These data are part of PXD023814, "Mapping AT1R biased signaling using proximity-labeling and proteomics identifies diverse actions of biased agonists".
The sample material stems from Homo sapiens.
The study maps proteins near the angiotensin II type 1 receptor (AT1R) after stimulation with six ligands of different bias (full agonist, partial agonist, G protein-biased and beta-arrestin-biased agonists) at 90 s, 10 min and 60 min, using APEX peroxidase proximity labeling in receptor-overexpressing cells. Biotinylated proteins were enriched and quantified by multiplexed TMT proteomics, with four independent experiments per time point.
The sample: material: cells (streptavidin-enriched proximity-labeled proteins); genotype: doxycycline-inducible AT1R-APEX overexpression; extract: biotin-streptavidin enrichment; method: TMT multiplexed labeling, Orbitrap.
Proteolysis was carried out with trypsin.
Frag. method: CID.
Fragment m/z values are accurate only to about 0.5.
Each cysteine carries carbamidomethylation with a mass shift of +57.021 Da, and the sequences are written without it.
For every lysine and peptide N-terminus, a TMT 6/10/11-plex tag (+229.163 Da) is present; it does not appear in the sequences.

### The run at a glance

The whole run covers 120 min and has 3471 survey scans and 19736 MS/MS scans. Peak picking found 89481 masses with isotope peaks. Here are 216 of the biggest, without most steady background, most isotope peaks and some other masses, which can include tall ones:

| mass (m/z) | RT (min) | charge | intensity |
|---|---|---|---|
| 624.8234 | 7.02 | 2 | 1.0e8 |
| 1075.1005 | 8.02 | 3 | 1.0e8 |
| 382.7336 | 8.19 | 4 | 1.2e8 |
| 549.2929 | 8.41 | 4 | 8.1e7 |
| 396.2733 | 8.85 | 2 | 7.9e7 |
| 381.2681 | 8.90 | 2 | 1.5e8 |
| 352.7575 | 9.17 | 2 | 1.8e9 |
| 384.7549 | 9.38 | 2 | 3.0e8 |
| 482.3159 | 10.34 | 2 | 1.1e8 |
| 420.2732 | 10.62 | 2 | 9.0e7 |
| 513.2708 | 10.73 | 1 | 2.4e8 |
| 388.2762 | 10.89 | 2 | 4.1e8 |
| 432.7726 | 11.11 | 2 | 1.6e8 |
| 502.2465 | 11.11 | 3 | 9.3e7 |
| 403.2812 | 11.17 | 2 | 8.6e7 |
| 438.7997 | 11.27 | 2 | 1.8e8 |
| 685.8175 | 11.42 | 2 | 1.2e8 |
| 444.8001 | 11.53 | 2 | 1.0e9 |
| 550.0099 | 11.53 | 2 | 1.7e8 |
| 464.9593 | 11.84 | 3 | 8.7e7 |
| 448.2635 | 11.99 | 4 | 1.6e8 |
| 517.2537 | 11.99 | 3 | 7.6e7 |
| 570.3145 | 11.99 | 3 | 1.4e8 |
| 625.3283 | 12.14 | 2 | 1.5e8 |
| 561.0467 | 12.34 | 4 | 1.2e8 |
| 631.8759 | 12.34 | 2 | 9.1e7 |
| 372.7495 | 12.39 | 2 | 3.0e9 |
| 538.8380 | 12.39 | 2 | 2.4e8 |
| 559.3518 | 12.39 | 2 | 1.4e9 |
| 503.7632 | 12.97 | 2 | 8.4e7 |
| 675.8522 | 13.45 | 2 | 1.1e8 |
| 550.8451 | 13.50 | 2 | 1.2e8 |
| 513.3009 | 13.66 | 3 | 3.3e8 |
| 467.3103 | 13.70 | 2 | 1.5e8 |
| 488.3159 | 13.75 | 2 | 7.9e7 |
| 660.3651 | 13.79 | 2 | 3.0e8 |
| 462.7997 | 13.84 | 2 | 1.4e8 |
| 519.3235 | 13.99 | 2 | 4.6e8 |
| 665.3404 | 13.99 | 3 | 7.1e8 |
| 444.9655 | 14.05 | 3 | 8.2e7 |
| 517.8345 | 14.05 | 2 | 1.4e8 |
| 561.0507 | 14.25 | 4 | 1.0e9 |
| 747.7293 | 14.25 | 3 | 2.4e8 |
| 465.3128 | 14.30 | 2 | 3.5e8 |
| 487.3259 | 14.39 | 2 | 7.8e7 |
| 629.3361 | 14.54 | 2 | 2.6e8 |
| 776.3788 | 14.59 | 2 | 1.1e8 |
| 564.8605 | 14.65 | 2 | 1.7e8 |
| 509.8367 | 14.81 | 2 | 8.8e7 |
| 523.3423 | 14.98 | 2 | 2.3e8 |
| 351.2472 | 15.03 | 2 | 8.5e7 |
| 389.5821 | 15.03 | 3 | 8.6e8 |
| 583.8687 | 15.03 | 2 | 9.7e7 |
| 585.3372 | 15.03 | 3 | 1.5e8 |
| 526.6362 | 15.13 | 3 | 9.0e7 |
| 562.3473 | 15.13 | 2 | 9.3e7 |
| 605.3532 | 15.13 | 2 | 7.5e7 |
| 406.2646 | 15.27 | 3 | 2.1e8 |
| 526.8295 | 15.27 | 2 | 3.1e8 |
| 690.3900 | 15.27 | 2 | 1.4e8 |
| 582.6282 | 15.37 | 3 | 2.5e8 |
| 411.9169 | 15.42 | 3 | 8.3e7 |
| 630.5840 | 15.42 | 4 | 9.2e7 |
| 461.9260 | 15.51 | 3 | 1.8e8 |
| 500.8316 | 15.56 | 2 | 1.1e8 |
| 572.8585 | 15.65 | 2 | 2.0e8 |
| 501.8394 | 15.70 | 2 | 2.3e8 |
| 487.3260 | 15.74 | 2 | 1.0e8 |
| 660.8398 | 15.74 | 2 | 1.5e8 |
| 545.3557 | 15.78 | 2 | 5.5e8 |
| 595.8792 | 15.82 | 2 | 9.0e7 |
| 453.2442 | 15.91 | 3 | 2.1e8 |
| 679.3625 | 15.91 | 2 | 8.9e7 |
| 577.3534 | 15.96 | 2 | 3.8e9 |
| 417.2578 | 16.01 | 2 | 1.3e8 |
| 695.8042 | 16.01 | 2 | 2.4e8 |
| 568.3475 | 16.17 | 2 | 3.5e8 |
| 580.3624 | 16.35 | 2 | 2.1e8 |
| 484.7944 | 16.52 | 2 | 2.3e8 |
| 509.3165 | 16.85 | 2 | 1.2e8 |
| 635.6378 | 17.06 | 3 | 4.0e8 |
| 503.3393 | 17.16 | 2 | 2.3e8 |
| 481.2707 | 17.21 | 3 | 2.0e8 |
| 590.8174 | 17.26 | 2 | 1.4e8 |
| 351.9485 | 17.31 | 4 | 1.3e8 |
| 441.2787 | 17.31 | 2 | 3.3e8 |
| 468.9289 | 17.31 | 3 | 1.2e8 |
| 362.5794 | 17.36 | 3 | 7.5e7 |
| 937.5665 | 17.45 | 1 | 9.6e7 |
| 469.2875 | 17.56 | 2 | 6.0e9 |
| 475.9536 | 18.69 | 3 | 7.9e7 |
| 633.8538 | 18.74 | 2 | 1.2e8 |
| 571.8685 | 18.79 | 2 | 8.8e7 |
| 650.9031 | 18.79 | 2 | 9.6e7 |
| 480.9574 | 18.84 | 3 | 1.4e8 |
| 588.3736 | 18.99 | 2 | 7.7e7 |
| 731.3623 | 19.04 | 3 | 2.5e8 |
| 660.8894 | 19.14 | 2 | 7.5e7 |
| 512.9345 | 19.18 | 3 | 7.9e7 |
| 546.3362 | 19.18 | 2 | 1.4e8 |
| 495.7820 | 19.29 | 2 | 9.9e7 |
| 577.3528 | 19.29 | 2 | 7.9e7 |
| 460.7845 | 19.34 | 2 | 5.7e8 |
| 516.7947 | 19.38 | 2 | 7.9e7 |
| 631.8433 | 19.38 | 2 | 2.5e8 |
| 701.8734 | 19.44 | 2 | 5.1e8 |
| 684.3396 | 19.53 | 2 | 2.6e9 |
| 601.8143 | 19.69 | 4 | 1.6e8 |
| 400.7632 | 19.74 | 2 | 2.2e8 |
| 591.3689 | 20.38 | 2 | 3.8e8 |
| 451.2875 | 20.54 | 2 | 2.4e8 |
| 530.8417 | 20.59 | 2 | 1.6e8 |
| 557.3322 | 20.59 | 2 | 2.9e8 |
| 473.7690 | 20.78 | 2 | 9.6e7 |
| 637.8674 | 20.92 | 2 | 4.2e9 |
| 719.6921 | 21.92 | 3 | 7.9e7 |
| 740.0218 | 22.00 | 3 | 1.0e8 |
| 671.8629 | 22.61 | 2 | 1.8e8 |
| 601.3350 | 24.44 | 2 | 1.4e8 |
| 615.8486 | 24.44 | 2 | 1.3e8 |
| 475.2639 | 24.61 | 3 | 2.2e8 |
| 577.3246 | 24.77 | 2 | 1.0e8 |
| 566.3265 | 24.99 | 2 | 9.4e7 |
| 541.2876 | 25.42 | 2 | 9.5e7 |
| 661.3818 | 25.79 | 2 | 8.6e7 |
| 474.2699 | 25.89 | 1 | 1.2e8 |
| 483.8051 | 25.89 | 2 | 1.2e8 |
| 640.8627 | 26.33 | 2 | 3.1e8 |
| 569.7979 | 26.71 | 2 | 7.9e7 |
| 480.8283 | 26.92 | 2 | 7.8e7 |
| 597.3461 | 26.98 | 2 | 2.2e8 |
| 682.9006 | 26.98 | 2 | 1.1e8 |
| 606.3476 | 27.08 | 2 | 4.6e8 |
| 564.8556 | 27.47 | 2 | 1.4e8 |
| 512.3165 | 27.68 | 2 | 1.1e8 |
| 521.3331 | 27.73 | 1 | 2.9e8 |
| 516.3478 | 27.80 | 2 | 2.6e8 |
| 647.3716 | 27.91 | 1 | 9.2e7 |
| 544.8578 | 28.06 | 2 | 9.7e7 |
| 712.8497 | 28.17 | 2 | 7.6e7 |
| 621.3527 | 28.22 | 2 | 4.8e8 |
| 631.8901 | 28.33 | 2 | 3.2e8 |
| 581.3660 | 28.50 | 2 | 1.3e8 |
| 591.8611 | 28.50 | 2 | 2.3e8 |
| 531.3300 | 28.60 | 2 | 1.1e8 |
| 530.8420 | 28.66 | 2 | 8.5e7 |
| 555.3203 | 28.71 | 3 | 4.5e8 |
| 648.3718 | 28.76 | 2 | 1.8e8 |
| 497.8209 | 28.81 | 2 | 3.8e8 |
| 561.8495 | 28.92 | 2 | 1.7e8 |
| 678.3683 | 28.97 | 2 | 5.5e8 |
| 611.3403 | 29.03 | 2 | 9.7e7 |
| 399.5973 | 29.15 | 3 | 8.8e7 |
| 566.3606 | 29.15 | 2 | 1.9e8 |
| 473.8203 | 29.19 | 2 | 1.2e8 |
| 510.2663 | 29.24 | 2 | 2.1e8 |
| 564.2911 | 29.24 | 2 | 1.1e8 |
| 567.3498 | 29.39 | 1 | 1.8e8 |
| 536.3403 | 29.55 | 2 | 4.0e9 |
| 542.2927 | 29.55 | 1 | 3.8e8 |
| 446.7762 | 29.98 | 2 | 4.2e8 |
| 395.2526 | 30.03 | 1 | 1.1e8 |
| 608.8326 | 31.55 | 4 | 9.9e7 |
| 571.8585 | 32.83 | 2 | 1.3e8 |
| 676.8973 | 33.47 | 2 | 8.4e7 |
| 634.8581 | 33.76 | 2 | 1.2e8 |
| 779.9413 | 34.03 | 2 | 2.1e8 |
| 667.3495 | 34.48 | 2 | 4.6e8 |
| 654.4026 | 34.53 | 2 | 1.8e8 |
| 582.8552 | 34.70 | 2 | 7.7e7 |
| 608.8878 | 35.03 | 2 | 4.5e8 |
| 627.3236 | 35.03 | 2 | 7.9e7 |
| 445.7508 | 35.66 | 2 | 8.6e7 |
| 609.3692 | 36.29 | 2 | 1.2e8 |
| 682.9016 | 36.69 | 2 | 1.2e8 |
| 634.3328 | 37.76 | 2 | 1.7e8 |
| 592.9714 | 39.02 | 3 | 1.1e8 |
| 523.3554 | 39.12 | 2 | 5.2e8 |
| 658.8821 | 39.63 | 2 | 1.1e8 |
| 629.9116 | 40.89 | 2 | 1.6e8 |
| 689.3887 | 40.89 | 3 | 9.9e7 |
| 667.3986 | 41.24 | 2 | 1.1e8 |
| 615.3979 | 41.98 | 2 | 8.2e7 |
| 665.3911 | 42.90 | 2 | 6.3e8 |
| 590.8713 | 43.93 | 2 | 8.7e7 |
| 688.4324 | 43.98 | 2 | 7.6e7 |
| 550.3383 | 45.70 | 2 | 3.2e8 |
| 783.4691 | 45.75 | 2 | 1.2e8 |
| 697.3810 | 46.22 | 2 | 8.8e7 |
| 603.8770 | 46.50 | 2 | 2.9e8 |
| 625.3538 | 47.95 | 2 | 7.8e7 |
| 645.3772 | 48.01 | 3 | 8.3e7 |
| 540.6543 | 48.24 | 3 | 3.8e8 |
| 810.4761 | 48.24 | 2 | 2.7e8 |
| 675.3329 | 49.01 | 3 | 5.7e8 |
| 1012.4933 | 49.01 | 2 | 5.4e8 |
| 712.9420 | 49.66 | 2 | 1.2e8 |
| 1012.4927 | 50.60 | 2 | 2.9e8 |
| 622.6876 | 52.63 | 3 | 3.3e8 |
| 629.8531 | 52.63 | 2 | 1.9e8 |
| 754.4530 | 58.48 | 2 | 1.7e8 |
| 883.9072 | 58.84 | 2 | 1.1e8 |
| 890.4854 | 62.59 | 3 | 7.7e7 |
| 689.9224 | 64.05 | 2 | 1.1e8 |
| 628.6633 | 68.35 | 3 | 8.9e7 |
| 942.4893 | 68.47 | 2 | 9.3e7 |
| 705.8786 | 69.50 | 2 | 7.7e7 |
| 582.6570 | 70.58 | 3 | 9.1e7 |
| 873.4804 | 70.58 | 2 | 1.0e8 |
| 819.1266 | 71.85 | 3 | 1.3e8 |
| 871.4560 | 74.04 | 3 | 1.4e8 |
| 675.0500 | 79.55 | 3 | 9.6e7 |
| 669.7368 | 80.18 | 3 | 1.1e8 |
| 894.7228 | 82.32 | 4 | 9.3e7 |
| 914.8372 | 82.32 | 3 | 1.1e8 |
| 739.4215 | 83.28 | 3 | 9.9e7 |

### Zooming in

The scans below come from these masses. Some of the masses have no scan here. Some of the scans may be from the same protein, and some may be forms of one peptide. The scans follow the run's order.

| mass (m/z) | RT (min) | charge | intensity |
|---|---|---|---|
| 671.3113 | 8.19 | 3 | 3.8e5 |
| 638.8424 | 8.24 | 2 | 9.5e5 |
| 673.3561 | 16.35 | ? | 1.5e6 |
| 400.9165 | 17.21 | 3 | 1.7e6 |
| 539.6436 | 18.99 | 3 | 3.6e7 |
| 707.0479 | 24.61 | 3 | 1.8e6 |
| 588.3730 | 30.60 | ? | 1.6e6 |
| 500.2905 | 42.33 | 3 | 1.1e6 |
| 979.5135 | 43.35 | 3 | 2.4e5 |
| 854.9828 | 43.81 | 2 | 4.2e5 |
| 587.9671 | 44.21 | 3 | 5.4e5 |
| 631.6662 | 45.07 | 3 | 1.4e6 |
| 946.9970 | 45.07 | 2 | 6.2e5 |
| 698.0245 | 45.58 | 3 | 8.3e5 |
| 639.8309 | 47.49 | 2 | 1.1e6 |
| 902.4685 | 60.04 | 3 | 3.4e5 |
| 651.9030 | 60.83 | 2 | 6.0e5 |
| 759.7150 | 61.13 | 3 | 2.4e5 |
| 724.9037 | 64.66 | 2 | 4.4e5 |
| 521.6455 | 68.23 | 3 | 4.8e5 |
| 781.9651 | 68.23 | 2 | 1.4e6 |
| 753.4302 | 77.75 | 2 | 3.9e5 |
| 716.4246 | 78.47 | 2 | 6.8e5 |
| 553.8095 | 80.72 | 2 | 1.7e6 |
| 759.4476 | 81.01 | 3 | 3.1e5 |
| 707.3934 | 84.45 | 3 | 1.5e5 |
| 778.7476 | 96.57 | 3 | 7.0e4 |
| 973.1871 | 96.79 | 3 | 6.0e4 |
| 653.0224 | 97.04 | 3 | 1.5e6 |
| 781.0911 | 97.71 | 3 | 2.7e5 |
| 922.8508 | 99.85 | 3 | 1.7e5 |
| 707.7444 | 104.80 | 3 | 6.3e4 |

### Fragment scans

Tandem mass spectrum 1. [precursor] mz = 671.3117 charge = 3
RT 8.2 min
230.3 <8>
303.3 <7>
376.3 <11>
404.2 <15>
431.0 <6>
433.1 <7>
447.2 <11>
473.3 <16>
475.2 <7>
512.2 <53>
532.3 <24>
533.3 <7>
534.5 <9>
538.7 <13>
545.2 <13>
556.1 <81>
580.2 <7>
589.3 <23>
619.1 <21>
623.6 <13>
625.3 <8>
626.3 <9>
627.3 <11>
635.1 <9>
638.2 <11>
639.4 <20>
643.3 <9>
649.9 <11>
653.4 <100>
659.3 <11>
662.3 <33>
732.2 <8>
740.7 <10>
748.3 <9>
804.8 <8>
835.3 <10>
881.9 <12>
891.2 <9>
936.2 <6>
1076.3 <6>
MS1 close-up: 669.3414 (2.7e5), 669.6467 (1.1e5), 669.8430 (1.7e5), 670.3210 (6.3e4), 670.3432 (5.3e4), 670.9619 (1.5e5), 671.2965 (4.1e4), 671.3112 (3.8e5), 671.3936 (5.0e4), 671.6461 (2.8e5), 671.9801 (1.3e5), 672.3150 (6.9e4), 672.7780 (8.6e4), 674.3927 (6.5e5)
Ions assigned:
y3: 303.3
y4: 404.2
y5: 475.2
y6: 532.3
y7: 619.1
y8: 748.3
y9: 835.3
y10: 936.2
y11++: 534.5
b6++: 473.3
b7: 1076.3
b7++: 538.7
b11++: 740.7
b13++: 804.8
b15++: 891.2
b8-H2O++: 580.2
b9-H2O++: 623.6
b15-H2O++: 881.9
b3 or b8++: 589.3
y6 M+1: 533.3
Peptide candidates:
1. ETENNQMTSESGATAGR 0.99

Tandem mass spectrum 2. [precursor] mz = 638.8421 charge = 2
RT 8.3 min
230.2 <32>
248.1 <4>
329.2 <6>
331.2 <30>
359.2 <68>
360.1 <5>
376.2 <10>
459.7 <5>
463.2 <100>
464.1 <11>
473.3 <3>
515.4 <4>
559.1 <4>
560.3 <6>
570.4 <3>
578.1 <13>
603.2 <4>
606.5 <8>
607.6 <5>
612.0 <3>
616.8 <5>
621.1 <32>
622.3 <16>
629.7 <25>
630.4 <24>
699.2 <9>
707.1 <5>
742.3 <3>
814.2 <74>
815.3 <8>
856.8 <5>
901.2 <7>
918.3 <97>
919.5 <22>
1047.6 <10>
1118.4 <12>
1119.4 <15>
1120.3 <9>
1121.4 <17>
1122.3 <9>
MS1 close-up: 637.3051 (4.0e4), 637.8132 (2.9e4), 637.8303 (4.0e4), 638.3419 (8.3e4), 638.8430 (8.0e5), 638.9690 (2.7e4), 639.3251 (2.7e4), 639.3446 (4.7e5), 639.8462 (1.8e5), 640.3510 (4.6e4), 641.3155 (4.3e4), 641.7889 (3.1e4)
Ions assigned:
y1: 376.2
y2: 463.2
y3: 578.1
y4: 707.1
y6: 918.3
y6++: 459.7
b1: 359.2
b3: 570.4
b4: 699.2
b5: 814.2
b6: 901.2
y3-H2O: 560.3
a1: 331.2
p-H2O++: 629.7
b1 M+1: 360.1
y2 M+1: 464.1
b5 M+1: 815.3
y6 M+1: 919.5
Peptide candidates:
1. EPNEDSK 0.98

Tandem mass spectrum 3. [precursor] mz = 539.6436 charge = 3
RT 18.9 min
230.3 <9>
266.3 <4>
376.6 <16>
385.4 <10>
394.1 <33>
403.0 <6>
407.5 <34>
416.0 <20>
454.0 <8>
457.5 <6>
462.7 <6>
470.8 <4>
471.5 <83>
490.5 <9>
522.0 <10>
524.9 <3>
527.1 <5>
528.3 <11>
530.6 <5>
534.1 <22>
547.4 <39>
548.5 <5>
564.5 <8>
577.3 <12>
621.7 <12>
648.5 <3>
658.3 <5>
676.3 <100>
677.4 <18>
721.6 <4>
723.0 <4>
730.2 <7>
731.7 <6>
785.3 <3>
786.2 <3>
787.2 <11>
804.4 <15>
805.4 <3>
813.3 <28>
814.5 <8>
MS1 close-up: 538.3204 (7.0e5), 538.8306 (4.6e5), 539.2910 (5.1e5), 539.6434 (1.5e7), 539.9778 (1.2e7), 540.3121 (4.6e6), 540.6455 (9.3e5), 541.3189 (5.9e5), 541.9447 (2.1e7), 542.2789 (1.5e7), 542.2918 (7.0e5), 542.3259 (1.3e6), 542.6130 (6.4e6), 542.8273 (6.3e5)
Ions assigned:
y3: 547.4
y5: 804.4
y5++: 403.0
b3: 577.3
b5: 813.3
b5++: 407.5
b8++: 564.5
b9++: 621.7
y6++ or b6++: 471.5
y4 or b4: 676.3
y3 M+1: 548.5
y5 M+1: 805.4
b5 M+1: 814.5
Peptide candidates:
1. LYAVHQEGNK 0.99

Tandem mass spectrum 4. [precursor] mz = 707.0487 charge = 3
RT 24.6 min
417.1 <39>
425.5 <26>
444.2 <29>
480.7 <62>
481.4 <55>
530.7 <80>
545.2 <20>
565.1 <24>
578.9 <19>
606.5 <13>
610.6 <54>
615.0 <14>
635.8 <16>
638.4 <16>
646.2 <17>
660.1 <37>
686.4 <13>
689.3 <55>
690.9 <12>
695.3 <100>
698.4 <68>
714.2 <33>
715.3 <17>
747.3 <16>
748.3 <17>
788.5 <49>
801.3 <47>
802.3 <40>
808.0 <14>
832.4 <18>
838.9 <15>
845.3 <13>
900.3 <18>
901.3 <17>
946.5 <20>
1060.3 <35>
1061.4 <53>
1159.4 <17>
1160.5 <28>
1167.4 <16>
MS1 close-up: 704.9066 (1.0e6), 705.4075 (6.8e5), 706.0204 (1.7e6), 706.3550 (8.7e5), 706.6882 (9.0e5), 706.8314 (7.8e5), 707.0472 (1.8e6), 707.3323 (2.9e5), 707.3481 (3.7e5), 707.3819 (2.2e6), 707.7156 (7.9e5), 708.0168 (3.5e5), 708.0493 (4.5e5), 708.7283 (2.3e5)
Ions assigned:
y3: 417.1
y6: 714.2
y7: 801.3
y8: 900.3
y9: 1060.3
y10: 1159.4
y15++: 838.9
b2: 444.2
b4: 638.4
b5: 695.3
b6: 832.4
b7++: 480.7
b9++: 610.6
b10++: 660.1
y9++ or b8++: 530.7
y6 M+1: 715.3
Peptide candidates:
1. TIPPGHQVCVSPTVNQR 0.99

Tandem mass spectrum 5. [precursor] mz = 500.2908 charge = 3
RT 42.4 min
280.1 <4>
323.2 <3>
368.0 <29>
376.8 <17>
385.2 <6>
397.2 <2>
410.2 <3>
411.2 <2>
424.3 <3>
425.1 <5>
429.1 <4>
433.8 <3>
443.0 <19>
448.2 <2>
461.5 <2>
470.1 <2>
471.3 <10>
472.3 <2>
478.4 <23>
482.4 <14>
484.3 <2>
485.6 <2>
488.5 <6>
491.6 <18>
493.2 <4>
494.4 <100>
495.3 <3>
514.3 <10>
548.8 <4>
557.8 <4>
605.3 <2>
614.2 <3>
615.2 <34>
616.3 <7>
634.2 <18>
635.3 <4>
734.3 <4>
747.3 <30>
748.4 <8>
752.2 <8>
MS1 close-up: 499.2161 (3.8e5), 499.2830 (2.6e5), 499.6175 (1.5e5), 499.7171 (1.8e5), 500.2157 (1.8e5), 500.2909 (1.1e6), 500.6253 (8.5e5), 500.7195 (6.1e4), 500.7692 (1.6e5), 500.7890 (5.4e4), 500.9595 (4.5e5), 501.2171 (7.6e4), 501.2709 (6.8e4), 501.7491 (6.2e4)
Ions assigned:
y3: 385.2
y4: 514.3
y5: 615.2
y6: 752.2
y6++: 376.8
b3: 471.3
b4: 634.2
b5: 747.3
b6++: 443.0
b7++: 493.2
b8++: 557.8
b9++: 614.2
p-H2O+++: 494.4
b3 M+1: 472.3
b4 M+1: 635.3
b5 M+1: 748.4
Peptide candidates:
1. GLAYLHTELPR 0.99

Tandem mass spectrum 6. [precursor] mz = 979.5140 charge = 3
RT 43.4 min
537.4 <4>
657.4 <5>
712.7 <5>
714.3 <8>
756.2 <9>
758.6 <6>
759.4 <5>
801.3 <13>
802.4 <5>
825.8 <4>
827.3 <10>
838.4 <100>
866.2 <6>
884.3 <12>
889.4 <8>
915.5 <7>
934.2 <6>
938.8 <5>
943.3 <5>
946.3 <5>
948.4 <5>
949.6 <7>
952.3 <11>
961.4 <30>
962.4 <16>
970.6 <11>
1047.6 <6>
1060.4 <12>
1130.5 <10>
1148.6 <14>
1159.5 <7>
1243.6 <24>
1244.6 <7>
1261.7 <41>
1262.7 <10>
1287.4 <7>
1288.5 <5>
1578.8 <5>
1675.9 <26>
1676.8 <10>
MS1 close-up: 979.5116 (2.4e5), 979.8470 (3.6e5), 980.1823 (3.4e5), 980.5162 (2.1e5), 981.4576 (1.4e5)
Compared with scan 4, this peptide measures about 817.40 Da heavier. The peaks in common include scan 4's y6, y7, y9, y10 and y15++. Moved by the same mass, divided by the ion's charge: scan 4's b2 to 1261.7 (b10 here), b7++ to 889.4 (b15++ here).
Ions assigned:
y6: 714.3
y7: 801.3
y9: 1060.4
y10: 1159.5
y11: 1287.4
y12++: 712.7
y14: 1578.8
y15: 1675.9
y15++: 838.4
b4: 657.4
b5: 756.2
b6: 827.3
b7: 884.3
b8: 1047.6
b9: 1148.6
b10: 1261.7
b14++: 825.8
b15++: 889.4
b16++: 938.8
b9-H2O: 1130.5
b10-H2O: 1243.6
y7 M+1: 802.4
b10 M+1: 1262.7
y11 M+1: 1288.5
y15 M+1: 1676.8
Peptide candidates:
1. TPQTVAGYTIPPGHQVCVSPTVNQR 0.99

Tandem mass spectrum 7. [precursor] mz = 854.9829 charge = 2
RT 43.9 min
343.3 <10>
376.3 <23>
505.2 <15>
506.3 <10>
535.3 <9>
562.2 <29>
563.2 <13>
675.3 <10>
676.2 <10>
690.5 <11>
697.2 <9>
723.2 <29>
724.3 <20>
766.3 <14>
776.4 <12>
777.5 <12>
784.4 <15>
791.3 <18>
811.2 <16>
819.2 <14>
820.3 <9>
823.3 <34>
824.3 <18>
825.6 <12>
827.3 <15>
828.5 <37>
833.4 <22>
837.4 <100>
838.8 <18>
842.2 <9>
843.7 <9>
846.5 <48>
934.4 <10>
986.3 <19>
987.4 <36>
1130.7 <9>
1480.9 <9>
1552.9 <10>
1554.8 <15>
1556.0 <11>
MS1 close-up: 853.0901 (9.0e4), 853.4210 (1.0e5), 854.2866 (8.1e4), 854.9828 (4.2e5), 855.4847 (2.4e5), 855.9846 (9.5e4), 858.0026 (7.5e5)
Ions assigned:
y1: 376.3
y2: 505.2
y3: 562.2
y4: 675.3
y5: 776.4
b5: 723.2
b6: 820.3
b3 or y8-H2O++: 535.3
y3 M+1: 563.2
Peptide candidates:
1. SMSSTPLTIGEK 0.99

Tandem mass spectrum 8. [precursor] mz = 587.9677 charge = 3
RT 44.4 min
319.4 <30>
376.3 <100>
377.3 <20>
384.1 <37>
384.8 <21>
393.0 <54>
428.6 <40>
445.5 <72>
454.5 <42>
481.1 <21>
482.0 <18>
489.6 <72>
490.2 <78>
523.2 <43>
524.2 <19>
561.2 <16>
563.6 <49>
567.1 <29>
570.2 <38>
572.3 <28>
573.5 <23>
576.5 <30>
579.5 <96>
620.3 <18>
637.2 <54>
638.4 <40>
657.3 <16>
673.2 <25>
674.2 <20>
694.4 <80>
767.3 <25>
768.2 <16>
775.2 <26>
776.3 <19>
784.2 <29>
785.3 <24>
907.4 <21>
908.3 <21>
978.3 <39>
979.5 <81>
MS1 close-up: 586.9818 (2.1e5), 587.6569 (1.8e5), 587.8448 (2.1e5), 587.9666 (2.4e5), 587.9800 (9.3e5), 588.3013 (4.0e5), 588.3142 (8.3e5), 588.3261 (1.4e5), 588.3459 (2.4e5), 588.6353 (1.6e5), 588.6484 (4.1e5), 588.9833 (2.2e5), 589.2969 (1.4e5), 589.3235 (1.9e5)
Ions assigned:
y6: 673.2
b5: 775.2
b6++: 481.1
y7-NH3: 784.2
b4-NH3: 572.3
a4: 561.2
Peptide candidates:
1. NTSGWWQGELQAR 0.90

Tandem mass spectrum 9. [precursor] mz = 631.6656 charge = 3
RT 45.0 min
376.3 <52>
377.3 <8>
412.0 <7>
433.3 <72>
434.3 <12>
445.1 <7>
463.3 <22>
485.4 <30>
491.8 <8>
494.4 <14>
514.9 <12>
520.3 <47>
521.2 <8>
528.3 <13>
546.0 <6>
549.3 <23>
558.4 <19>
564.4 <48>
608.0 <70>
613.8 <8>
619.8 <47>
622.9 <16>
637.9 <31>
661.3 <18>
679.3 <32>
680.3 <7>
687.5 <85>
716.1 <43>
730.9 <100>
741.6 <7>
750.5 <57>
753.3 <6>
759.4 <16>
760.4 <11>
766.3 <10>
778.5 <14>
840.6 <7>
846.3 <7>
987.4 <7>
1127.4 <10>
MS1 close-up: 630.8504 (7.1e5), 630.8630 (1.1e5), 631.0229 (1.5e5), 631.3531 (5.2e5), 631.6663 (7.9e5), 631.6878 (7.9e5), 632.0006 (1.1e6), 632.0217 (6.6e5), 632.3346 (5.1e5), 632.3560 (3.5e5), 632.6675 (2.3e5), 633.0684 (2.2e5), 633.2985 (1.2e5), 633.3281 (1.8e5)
Ions assigned:
y1: 376.3
y3: 520.3
b8: 1127.4
b8++: 564.4
b9++: 637.9
b10++: 687.5
b11++: 730.9
b12++: 759.4
b7++ or y7++: 514.9
b5 or b12-H2O++: 750.5
y1 M+1: 377.3
y3 M+1: 521.2
Peptide candidates:
1. VSSSCDYVFVSGK 0.99

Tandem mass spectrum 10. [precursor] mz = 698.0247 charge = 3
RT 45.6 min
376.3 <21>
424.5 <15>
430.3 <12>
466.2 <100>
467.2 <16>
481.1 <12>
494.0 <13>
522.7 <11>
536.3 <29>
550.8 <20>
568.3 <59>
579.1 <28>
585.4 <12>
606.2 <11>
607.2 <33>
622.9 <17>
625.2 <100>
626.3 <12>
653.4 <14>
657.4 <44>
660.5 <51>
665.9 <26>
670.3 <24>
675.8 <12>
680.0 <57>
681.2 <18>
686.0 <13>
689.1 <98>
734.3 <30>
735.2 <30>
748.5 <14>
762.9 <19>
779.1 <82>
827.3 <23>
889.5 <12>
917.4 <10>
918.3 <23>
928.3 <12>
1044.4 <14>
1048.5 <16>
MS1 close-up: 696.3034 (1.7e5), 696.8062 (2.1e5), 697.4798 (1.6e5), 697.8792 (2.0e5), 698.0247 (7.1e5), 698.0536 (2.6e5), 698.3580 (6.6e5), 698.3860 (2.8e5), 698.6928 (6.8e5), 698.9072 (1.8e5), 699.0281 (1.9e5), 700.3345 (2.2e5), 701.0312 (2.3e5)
Ions assigned:
y4: 466.2
y5: 579.1
y6: 680.0
y7: 827.3
y9: 1044.4
y9++: 522.7
y12++: 657.4
y13++: 686.0
y14++: 734.3
y15++: 762.9
b4: 568.3
b5: 625.2
b7: 779.1
b10: 1048.5
b5-H2O: 607.2
b14-H2O++: 748.5
b5 M+1: 626.3
y6 M+1: 681.2
Peptide candidates:
1. AGPLGPGPGDGCFTLPGHR 0.99

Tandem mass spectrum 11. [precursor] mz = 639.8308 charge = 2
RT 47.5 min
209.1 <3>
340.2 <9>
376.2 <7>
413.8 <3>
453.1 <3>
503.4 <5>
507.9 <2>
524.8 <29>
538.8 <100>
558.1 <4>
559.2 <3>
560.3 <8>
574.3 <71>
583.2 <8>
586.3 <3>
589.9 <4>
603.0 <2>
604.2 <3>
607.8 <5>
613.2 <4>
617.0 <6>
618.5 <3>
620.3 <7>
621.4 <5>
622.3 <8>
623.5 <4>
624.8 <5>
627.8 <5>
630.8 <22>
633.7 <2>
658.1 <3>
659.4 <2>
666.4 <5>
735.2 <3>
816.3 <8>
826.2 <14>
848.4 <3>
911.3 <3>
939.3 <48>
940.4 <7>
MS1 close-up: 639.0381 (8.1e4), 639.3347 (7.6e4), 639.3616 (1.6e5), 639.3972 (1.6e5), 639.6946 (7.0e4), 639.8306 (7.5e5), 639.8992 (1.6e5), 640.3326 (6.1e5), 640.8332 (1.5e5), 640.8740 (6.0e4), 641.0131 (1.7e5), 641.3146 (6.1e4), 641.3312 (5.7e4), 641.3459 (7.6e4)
Ions assigned:
y3: 340.2
y4: 453.1
y5: 613.2
b2: 503.4
b3: 666.4
b4: 826.2
b5: 939.3
b6++: 538.8
b7++: 574.3
p-H2O++: 630.8
b5 M+1: 940.4
Peptide candidates:
1. CIYCIHAL 0.99

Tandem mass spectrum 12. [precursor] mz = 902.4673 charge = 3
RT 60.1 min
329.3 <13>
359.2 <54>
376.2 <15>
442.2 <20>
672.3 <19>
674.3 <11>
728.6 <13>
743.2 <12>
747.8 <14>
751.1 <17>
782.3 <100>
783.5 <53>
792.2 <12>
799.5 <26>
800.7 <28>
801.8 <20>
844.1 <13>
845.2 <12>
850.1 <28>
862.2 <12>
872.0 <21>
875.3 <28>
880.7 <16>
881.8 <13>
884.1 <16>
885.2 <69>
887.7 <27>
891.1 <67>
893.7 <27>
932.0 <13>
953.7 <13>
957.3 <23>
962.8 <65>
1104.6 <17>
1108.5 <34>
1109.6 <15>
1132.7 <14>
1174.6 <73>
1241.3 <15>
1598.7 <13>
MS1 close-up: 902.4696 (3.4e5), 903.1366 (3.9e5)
Ions assigned:
y3: 359.2
y6: 672.3
y7: 743.2
y8: 844.1
y9: 957.3
y10: 1104.6
y11: 1241.3
y13++: 751.1
y14++: 799.5
y17++: 962.8
y20++: 1132.7
b1: 329.3
b2: 442.2
b5: 782.3
b8: 1108.5
b13++: 875.3
b5 M+1: 783.5
b8 M+1: 1109.6
Peptide candidates:
1. VLPQDPTQPCVHFLTATPDPSR 0.99

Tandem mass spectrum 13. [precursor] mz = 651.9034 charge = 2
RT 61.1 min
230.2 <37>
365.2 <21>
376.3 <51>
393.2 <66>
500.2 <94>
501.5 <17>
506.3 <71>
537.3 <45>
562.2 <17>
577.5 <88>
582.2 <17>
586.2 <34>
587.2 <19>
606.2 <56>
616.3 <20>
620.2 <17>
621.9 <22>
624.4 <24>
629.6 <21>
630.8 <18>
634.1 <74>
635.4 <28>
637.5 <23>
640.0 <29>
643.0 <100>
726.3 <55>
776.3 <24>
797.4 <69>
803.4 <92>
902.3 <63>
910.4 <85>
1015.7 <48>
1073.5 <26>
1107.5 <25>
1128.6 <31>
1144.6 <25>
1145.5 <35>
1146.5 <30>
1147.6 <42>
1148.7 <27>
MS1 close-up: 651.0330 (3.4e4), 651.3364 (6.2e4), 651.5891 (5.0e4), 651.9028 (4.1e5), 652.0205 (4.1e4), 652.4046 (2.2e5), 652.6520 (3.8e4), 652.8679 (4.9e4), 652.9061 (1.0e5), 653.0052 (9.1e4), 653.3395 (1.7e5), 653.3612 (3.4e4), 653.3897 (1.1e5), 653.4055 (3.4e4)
Ions assigned:
y4: 500.2
y5: 629.6
y6: 726.3
y7: 797.4
y8: 910.4
b1: 393.2
b2: 506.3
b3: 577.5
b5: 803.4
b6: 902.3
b7: 1015.7
b8: 1128.6
a1: 365.2
p-H2O++: 643.0
Peptide candidates:
1. YIAPEVLLR 0.50
2. YIAPEVILR 0.50
The sequence fits with Ile and with Leu.

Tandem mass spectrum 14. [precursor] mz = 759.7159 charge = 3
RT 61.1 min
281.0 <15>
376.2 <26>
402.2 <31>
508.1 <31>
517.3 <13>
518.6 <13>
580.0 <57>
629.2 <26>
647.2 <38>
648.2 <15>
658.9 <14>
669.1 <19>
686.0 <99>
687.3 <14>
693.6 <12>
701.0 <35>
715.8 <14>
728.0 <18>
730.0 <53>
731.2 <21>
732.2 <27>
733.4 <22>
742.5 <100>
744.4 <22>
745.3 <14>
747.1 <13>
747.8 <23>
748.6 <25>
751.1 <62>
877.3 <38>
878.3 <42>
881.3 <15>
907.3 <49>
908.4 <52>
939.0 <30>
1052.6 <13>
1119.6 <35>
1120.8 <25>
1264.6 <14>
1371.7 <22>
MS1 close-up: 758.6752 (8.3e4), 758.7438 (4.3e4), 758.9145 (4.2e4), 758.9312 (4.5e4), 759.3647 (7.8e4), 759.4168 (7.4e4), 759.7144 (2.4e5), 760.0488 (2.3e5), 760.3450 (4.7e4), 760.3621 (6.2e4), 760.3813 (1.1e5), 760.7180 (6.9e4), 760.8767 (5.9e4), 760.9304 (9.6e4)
Ions assigned:
y3: 402.2
y4: 517.3
y6: 730.0
y7: 877.3
y10++: 580.0
y12++: 686.0
b4: 647.2
b6: 907.3
b8: 1119.6
b11++: 701.0
b14++: 881.3
b4-H2O: 629.2
a5: 732.2
b4 M+1: 648.2
y6 M+1: 731.2
b8 M+1: 1120.8
Peptide candidates:
1. ACVSIFPDSGHFNVDNIR 0.90

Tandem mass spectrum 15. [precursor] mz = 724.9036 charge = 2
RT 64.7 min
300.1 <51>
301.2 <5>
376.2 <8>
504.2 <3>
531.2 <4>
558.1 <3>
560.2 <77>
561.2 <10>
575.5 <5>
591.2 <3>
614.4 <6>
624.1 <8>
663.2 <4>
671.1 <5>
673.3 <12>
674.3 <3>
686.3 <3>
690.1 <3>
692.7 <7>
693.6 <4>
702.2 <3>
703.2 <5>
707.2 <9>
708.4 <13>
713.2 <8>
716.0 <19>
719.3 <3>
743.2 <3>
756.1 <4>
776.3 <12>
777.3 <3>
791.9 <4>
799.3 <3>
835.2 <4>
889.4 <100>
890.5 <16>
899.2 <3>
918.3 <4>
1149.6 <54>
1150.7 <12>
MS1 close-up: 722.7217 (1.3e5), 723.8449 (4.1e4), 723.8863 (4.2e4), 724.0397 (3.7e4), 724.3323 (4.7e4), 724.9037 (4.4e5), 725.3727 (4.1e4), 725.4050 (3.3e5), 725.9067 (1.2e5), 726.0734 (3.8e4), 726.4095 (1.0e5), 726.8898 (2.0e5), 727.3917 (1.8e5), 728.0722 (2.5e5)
Ions assigned:
y3: 300.1
y5: 560.2
y6: 673.3
b4: 663.2
b5: 776.3
b6: 889.4
b8: 1149.6
p-H2O++: 716.0
y5 M+1: 561.2
y6 M+1: 674.3
b5 M+1: 777.3
b6 M+1: 890.5
b8 M+1: 1150.7
Peptide candidates:
1. NYGVIIPYPPS 0.70

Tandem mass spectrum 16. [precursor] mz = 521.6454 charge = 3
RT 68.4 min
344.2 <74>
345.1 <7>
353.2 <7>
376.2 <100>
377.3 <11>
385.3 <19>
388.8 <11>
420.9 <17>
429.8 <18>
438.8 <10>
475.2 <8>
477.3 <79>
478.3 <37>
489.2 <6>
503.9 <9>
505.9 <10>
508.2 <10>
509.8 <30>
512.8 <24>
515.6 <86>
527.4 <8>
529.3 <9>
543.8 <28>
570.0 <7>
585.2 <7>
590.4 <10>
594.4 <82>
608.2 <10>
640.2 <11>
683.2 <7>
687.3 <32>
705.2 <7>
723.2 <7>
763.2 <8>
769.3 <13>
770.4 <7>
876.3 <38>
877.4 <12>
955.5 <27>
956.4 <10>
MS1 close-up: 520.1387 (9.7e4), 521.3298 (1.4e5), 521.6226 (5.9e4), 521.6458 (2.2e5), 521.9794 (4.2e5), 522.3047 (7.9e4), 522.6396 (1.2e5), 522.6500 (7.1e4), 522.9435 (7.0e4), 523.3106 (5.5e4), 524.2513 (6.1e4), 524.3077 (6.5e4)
Ions assigned:
y1: 376.2
y2: 477.3
y3: 608.2
y4: 723.2
b3: 527.4
b4: 640.2
b5: 769.3
b5++: 385.3
b6++: 420.9
b7: 955.5
b8++: 543.8
b9++: 594.4
y5-H2O++: 388.8
y7-H2O++: 509.8
b9-H2O++: 585.2
p-H2O+++: 515.6
y1 M+1: 377.3
b5 M+1: 770.4
b7 M+1: 956.4
Peptide candidates:
1. ILALEADMTK 0.99

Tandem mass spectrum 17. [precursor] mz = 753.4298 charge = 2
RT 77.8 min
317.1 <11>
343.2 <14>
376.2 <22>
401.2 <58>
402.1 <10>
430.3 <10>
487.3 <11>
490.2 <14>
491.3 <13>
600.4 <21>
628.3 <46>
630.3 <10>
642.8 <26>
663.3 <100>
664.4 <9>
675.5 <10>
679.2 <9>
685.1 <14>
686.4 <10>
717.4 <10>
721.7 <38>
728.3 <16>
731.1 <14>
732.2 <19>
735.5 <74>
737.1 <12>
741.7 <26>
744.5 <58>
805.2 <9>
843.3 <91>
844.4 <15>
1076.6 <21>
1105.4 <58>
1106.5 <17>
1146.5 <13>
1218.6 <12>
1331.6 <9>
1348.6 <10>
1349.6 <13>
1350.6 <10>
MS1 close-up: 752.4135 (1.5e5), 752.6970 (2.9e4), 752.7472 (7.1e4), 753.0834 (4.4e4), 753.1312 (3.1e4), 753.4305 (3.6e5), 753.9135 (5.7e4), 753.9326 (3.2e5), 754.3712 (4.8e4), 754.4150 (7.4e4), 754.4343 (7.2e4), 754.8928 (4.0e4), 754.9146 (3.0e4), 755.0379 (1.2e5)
Ions assigned:
y3: 401.2
y5: 663.3
y9: 1076.6
b1: 317.1
b2: 430.3
b3: 487.3
b4: 600.4
b5: 728.3
b6: 843.3
b8: 1105.4
b9: 1218.6
b10: 1331.6
p-H2O++: 744.5
y5 M+1: 664.4
b6 M+1: 844.4
b8 M+1: 1106.5
Peptide candidates:
1. SLGLQDFDLLR 0.99

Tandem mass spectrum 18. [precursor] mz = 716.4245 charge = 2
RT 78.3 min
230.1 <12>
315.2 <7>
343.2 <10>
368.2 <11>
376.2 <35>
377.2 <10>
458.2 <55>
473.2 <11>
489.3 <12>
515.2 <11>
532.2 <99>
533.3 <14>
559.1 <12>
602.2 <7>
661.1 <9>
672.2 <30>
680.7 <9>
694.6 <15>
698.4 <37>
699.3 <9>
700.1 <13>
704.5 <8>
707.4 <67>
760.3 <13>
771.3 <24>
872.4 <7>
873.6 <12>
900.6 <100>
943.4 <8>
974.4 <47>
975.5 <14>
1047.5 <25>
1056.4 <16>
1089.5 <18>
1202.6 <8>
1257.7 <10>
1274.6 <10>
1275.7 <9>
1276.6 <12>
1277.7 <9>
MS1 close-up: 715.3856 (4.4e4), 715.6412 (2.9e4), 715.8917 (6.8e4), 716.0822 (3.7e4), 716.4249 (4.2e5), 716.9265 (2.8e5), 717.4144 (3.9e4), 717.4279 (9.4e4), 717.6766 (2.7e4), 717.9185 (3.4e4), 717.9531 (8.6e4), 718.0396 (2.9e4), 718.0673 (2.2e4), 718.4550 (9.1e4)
Ions assigned:
y4: 532.2
y5: 661.1
y6: 760.3
y7: 873.6
y8: 974.4
y9: 1089.5
b1: 343.2
b2: 458.2
b3: 559.1
b4: 672.2
b5: 771.3
b6: 900.6
b7: 1047.5
b9: 1257.7
y3-NH3: 368.2
y4-NH3: 515.2
a1: 315.2
a6: 872.4
p-H2O++: 707.4
y4 M+1: 533.3
y8 M+1: 975.5
Peptide candidates:
1. LDTLVEFPIR 0.99

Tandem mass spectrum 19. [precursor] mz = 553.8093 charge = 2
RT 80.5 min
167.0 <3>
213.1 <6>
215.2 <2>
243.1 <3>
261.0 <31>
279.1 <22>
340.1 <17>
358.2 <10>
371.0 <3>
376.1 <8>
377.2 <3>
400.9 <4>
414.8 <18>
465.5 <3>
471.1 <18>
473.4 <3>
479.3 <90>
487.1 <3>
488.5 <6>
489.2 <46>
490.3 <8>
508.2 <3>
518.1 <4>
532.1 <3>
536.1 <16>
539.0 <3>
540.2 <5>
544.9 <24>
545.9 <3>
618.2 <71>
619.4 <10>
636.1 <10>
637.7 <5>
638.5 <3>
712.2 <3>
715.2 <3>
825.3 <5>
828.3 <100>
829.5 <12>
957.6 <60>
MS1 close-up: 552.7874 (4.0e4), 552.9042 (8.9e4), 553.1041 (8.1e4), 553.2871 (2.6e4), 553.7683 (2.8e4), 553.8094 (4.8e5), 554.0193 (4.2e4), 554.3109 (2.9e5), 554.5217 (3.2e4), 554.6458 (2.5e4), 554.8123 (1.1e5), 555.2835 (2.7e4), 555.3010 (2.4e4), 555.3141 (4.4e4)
Ions assigned:
y2: 279.1
y4: 489.2
y5: 636.1
b2: 471.1
b3: 618.2
b4: 715.2
b5: 828.3
b6: 957.6
y2-H2O: 261.0
p-H2O++: 544.9
y4 M+1: 490.3
b3 M+1: 619.4
Peptide candidates:
1. IQFPIEM 0.99

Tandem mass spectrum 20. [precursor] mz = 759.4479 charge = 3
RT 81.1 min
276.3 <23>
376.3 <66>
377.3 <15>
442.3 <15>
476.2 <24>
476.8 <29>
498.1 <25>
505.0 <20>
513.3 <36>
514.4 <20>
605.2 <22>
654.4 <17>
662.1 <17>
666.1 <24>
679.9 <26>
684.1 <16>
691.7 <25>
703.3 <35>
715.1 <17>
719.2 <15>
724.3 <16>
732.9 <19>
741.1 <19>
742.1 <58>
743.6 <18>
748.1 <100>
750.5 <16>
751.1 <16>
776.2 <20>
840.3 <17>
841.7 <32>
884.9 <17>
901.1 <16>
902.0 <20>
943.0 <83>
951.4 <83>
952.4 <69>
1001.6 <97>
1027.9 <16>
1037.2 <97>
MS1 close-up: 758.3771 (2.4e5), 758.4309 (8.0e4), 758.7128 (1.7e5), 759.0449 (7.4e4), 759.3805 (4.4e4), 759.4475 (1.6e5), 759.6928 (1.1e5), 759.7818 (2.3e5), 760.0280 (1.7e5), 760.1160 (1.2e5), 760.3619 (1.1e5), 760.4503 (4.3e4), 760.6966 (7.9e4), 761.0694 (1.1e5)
Ions assigned:
y1: 376.3
y2: 513.3
y11++: 719.2
b2: 442.3
b4: 654.4
b6: 840.3
b8-H2O++: 505.0
y6 or b16++: 951.4
y1 M+1: 377.3
Peptide candidates:
1. VLPN[Deamidated]GEVSLSVPDLIHK 0.55

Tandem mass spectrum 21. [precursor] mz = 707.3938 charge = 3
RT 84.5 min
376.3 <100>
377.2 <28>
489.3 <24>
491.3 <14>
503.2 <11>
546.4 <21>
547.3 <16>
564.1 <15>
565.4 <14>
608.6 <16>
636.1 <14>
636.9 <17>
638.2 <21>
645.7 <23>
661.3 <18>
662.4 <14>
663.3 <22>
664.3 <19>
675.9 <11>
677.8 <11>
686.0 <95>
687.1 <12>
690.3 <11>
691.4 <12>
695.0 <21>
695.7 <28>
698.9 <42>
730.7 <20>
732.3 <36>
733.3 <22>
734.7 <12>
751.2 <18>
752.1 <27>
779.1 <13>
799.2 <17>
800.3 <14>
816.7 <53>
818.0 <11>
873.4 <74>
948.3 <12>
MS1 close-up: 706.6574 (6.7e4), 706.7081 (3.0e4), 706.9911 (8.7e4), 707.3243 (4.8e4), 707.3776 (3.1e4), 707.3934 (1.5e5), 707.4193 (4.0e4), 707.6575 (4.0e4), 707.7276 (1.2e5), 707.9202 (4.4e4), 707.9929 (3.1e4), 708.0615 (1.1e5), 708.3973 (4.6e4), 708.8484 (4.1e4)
Ions assigned:
y1: 376.3
y2: 489.3
y3: 546.4
y4: 661.3
y5: 732.3
b10++: 695.0
b11++: 730.7
b14++: 873.4
b10-H2O++: 686.0
b13++ or y13++: 816.7
y1 M+1: 377.2
y5 M+1: 733.3
Peptide candidates:
1. EEWTTAIQTVADGLK 0.90

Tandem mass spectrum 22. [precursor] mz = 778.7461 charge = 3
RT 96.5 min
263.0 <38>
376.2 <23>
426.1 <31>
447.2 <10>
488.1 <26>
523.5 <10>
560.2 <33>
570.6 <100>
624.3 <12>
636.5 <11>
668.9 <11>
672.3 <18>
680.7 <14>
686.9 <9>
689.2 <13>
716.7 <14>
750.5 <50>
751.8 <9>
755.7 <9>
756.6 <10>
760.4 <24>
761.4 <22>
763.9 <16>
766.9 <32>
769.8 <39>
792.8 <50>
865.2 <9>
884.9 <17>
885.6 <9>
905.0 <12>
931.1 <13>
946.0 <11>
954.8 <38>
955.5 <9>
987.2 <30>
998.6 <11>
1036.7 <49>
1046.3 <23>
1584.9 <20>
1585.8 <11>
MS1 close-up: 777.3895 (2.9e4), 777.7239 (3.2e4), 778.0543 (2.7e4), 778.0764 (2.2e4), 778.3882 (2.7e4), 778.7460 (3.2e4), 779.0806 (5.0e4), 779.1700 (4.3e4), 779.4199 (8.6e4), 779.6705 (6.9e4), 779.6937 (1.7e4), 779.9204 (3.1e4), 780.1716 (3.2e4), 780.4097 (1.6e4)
Ions assigned:
y2: 263.0
y3: 426.1
y6: 750.5
b7: 1046.3
b12: 1584.9
b12++: 792.8
b15++: 954.8
b16++: 1036.7
b15-H2O++: 946.0
b4 or b10++: 672.3
b12 M+1: 1585.8
Peptide candidates:
1. TVLELM[Oxidation]NPEAQLPQVYPF 0.90

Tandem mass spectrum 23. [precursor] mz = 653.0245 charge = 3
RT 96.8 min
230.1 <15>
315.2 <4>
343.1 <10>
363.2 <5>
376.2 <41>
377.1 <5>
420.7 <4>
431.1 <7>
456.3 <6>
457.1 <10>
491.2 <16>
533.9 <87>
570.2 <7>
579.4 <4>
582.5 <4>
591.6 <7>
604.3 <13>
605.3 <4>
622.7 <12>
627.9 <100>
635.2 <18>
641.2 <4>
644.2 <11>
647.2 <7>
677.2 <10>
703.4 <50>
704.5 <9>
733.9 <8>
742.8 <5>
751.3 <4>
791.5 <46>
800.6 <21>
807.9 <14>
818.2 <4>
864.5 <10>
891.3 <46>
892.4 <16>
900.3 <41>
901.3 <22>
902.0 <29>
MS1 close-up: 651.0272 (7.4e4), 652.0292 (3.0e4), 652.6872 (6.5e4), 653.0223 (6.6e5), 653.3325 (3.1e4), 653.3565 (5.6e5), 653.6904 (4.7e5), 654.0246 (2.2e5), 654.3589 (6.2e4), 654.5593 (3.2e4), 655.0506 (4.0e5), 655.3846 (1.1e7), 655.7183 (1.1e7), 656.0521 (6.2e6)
Ions assigned:
y1: 376.2
y2: 491.2
y3: 604.3
y4: 703.4
y5++: 420.7
y7++: 533.9
y10++: 751.3
y11++: 807.9
b1: 343.1
b2: 456.3
b5: 891.3
b8++: 627.9
b9++: 677.2
b10++: 733.9
b11++: 791.5
a1: 315.2
y1 M+1: 377.1
y3 M+1: 605.3
y4 M+1: 704.5
b5 M+1: 892.4
Peptide candidates:
1. LICCDILDVLDK with a sodium ion in place of a proton (+21.982 Da); the site is not settled 0.90

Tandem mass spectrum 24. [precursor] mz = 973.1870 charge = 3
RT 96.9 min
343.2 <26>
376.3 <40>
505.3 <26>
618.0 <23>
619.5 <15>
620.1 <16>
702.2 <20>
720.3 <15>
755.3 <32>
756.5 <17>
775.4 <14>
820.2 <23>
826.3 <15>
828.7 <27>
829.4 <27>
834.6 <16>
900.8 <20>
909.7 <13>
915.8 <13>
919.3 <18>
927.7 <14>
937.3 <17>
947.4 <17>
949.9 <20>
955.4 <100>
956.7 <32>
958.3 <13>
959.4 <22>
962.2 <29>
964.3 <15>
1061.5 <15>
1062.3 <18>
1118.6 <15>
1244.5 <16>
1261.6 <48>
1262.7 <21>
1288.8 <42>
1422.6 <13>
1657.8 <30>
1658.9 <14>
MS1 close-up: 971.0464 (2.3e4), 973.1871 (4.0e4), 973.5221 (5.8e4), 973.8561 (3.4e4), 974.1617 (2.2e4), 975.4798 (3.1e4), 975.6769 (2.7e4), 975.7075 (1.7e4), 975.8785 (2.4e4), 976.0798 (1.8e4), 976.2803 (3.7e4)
Ions assigned:
y1: 376.3
y2: 505.3
y4: 755.3
y5: 826.3
y6: 955.4
y7: 1118.6
y12++: 828.7
b1: 343.2
b4: 702.2
b7: 1061.5
b9: 1261.6
b14++: 900.8
y6-H2O: 937.3
b9 M+1: 1262.7
Peptide candidates:
1. IPFDLMDTVPAEQLYEAHLEK 0.99

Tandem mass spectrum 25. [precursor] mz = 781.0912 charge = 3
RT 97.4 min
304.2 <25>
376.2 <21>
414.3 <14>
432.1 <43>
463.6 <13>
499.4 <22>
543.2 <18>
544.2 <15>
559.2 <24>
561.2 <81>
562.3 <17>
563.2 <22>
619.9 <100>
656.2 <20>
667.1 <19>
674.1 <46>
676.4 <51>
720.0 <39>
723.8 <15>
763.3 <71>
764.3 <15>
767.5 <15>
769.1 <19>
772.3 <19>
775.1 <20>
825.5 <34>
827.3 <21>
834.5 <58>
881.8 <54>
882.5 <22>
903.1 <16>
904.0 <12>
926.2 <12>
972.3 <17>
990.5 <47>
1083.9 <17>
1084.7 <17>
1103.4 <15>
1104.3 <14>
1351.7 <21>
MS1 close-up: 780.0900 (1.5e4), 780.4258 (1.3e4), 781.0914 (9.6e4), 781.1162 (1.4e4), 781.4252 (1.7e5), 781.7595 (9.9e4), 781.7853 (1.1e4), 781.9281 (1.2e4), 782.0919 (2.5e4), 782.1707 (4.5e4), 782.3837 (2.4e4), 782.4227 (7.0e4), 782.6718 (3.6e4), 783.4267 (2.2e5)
Ions assigned:
y2: 304.2
y3: 432.1
y4: 561.2
y5: 674.1
y7: 903.1
y8: 990.5
y9: 1103.4
b6: 827.3
b7: 926.2
b7++: 463.6
b8++: 499.4
b9++: 563.2
b10++: 619.9
b11: 1351.7
b11++: 676.4
b12++: 720.0
b14++: 834.5
b18++: 1083.9
y5-H2O: 656.2
y8-H2O: 972.3
b14-H2O++: 825.5
b15-H2O++: 881.8
y4-H2O or y9-H2O++: 543.2
y4 M+1: 562.3
Peptide candidates:
1. PGQVSEVAQLISQTLEQER 0.99

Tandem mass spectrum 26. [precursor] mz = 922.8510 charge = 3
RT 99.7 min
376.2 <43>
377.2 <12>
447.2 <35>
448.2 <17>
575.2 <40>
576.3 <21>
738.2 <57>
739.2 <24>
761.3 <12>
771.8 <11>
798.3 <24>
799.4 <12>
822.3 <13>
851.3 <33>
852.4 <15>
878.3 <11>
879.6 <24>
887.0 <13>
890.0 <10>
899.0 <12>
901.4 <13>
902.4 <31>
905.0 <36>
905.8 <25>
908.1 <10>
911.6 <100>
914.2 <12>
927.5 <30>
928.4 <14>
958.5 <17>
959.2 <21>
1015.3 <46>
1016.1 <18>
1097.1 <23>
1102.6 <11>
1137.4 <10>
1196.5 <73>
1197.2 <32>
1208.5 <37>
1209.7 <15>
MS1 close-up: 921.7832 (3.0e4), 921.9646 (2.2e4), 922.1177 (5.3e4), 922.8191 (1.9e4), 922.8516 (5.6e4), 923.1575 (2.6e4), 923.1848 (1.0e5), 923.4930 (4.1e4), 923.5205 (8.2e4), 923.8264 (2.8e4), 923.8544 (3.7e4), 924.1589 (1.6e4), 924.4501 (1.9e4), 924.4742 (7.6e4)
Ions assigned:
y1: 376.2
y2: 447.2
y3: 575.2
y4: 738.2
y5: 851.3
b5: 798.3
b6: 927.5
b8: 1137.4
b9: 1208.5
b14++: 902.4
b15++: 958.5
b16++: 1015.3
b19++: 1196.5
y1 M+1: 377.2
y4 M+1: 739.2
b5 M+1: 799.4
y5 M+1: 852.4
b6 M+1: 928.4
b9 M+1: 1209.7
Peptide candidates:
1. LVNLEEPLASTYQDILYQAK 0.90

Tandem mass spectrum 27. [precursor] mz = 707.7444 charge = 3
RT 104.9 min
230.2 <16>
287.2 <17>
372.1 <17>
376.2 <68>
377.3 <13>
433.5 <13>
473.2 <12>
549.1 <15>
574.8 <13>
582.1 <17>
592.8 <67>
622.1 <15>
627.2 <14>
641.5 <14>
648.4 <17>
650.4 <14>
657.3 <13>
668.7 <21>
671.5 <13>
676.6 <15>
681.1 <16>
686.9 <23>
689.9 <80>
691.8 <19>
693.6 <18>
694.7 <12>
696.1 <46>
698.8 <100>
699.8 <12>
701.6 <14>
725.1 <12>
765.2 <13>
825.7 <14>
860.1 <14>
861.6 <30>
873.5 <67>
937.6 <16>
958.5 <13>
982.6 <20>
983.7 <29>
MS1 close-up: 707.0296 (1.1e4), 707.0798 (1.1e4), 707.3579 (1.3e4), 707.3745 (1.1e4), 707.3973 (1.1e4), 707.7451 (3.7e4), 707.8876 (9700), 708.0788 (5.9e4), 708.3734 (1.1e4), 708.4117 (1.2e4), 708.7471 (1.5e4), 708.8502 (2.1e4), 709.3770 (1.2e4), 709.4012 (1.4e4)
Ions assigned:
y1: 376.2
y6: 958.5
y8++: 592.8
y9++: 657.3
y13++: 861.6
b1: 287.2
b7: 937.6
b11++: 689.9
b14++: 873.5
b11-H2O++: 681.1
y1 M+1: 377.3
Peptide candidates:
1. GLPVLVELLQSETDK + a sodium ion in place of a proton (+21.982 Da) (site open) 0.90

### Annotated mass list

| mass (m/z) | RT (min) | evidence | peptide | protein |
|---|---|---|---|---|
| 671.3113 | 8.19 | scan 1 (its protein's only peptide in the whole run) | ETENNQMTSESGATAGR | PJA2 (rests on one peptide) |
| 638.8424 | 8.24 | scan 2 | EPNEDSK | ARVCF |
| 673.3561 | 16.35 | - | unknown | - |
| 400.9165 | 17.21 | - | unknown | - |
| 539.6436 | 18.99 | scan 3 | LYAVHQEGNK | CCT8 |
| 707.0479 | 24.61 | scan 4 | TIPPGHQVCVSPTVNQR | CYP51A1 |
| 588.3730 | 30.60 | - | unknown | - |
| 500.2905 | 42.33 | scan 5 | GLAYLHTELPR | BMPR2 |
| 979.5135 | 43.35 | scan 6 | TPQTVAGYTIPPGHQVCVSPTVNQR | CYP51A1 |
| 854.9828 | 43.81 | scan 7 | SMSSTPLTIGEK | BMPR2 |
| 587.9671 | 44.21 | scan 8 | NTSGWWQGELQAR | ITSN2 |
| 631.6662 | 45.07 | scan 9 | VSSSCDYVFVSGK | TMEM132E |
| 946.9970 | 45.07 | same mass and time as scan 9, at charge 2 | VSSSCDYVFVSGK | TMEM132E |
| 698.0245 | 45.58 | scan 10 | AGPLGPGPGDGCFTLPGHR | ARVCF |
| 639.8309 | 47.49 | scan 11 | CIYCIHAL | IQGAP1 |
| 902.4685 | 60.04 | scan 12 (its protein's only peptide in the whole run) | VLPQDPTQPCVHFLTATPDPSR | SCRN2 (rests on one peptide) |
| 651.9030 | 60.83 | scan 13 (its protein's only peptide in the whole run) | YIAPEVLLR (I or L uncertain) | LATS1 (or a close relative) (rests on one peptide) |
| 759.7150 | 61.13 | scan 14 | ACVSIFPDSGHFNVDNIR | CCT8 |
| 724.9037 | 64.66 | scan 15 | NYGVIIPYPPS (uncertain) | CYFIP2, if the peptide is right |
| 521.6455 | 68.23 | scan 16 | ILALEADMTK | AMOTL1 (or a close relative) |
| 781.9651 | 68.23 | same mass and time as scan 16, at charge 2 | ILALEADMTK | AMOTL1 (or a close relative) |
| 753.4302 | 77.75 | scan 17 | SLGLQDFDLLR | PRKCI |
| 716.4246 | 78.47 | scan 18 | LDTLVEFPIR | USP11 |
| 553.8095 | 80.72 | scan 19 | IQFPIEM | CYFIP2 (or a close relative) |
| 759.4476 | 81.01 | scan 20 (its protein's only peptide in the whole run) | VLPN[Deamidated]GEVSLSVPDLIHK (uncertain) | C1orf226, if the peptide is right (rests on one peptide) |
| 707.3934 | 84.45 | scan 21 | EEWTTAIQTVADGLK | AKT1 |
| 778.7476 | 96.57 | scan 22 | TVLELM[Oxidation]NPEAQLPQVYPF | IQGAP1 |
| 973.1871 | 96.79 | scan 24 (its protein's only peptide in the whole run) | IPFDLMDTVPAEQLYEAHLEK | ARHGAP35 (rests on one peptide) |
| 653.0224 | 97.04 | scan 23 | LICCDILDVLDK with a sodium ion in place of a proton (+21.982 Da); the site is not settled | YWHAE |
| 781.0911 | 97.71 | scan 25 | PGQVSEVAQLISQTLEQER | PPP1R9A |
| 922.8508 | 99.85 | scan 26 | LVNLEEPLASTYQDILYQAK | IQGAP1 |
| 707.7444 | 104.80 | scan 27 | GLPVLVELLQSETDK plus a sodium ion in place of a proton (+21.982 Da), site not determined | ARVCF |

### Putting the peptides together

- Scans 2, 10 and 27: 3 peptides of Splicing regulator ARVCF (ARVCF, O00192). These scans cover residues 215-233, 503-509 and 710-724 of its 962 residues.
- Scans 3 and 14: 2 peptides of T-complex protein 1 subunit theta (CCT8, P50990). These scans cover residues 186-203 and 467-476 of its 548 residues.
- Scans 4 and 6: 2 peptides of Lanosterol 14-alpha demethylase (CYP51A1, Q16850). These scans cover residues 392-416 of its 509 residues.
- Scans 5 and 7: 2 peptides of Bone morphogenetic protein receptor type-2 (BMPR2, Q13873). These scans cover residues 311-321 and 571-582 of its 1038 residues.
- Scans 11, 22 and 26: 3 peptides of Ras GTPase-activating-like protein IQGAP1 (IQGAP1, P46940). These scans cover residues 148-155, 247-266 and 407-424 of its 1657 residues.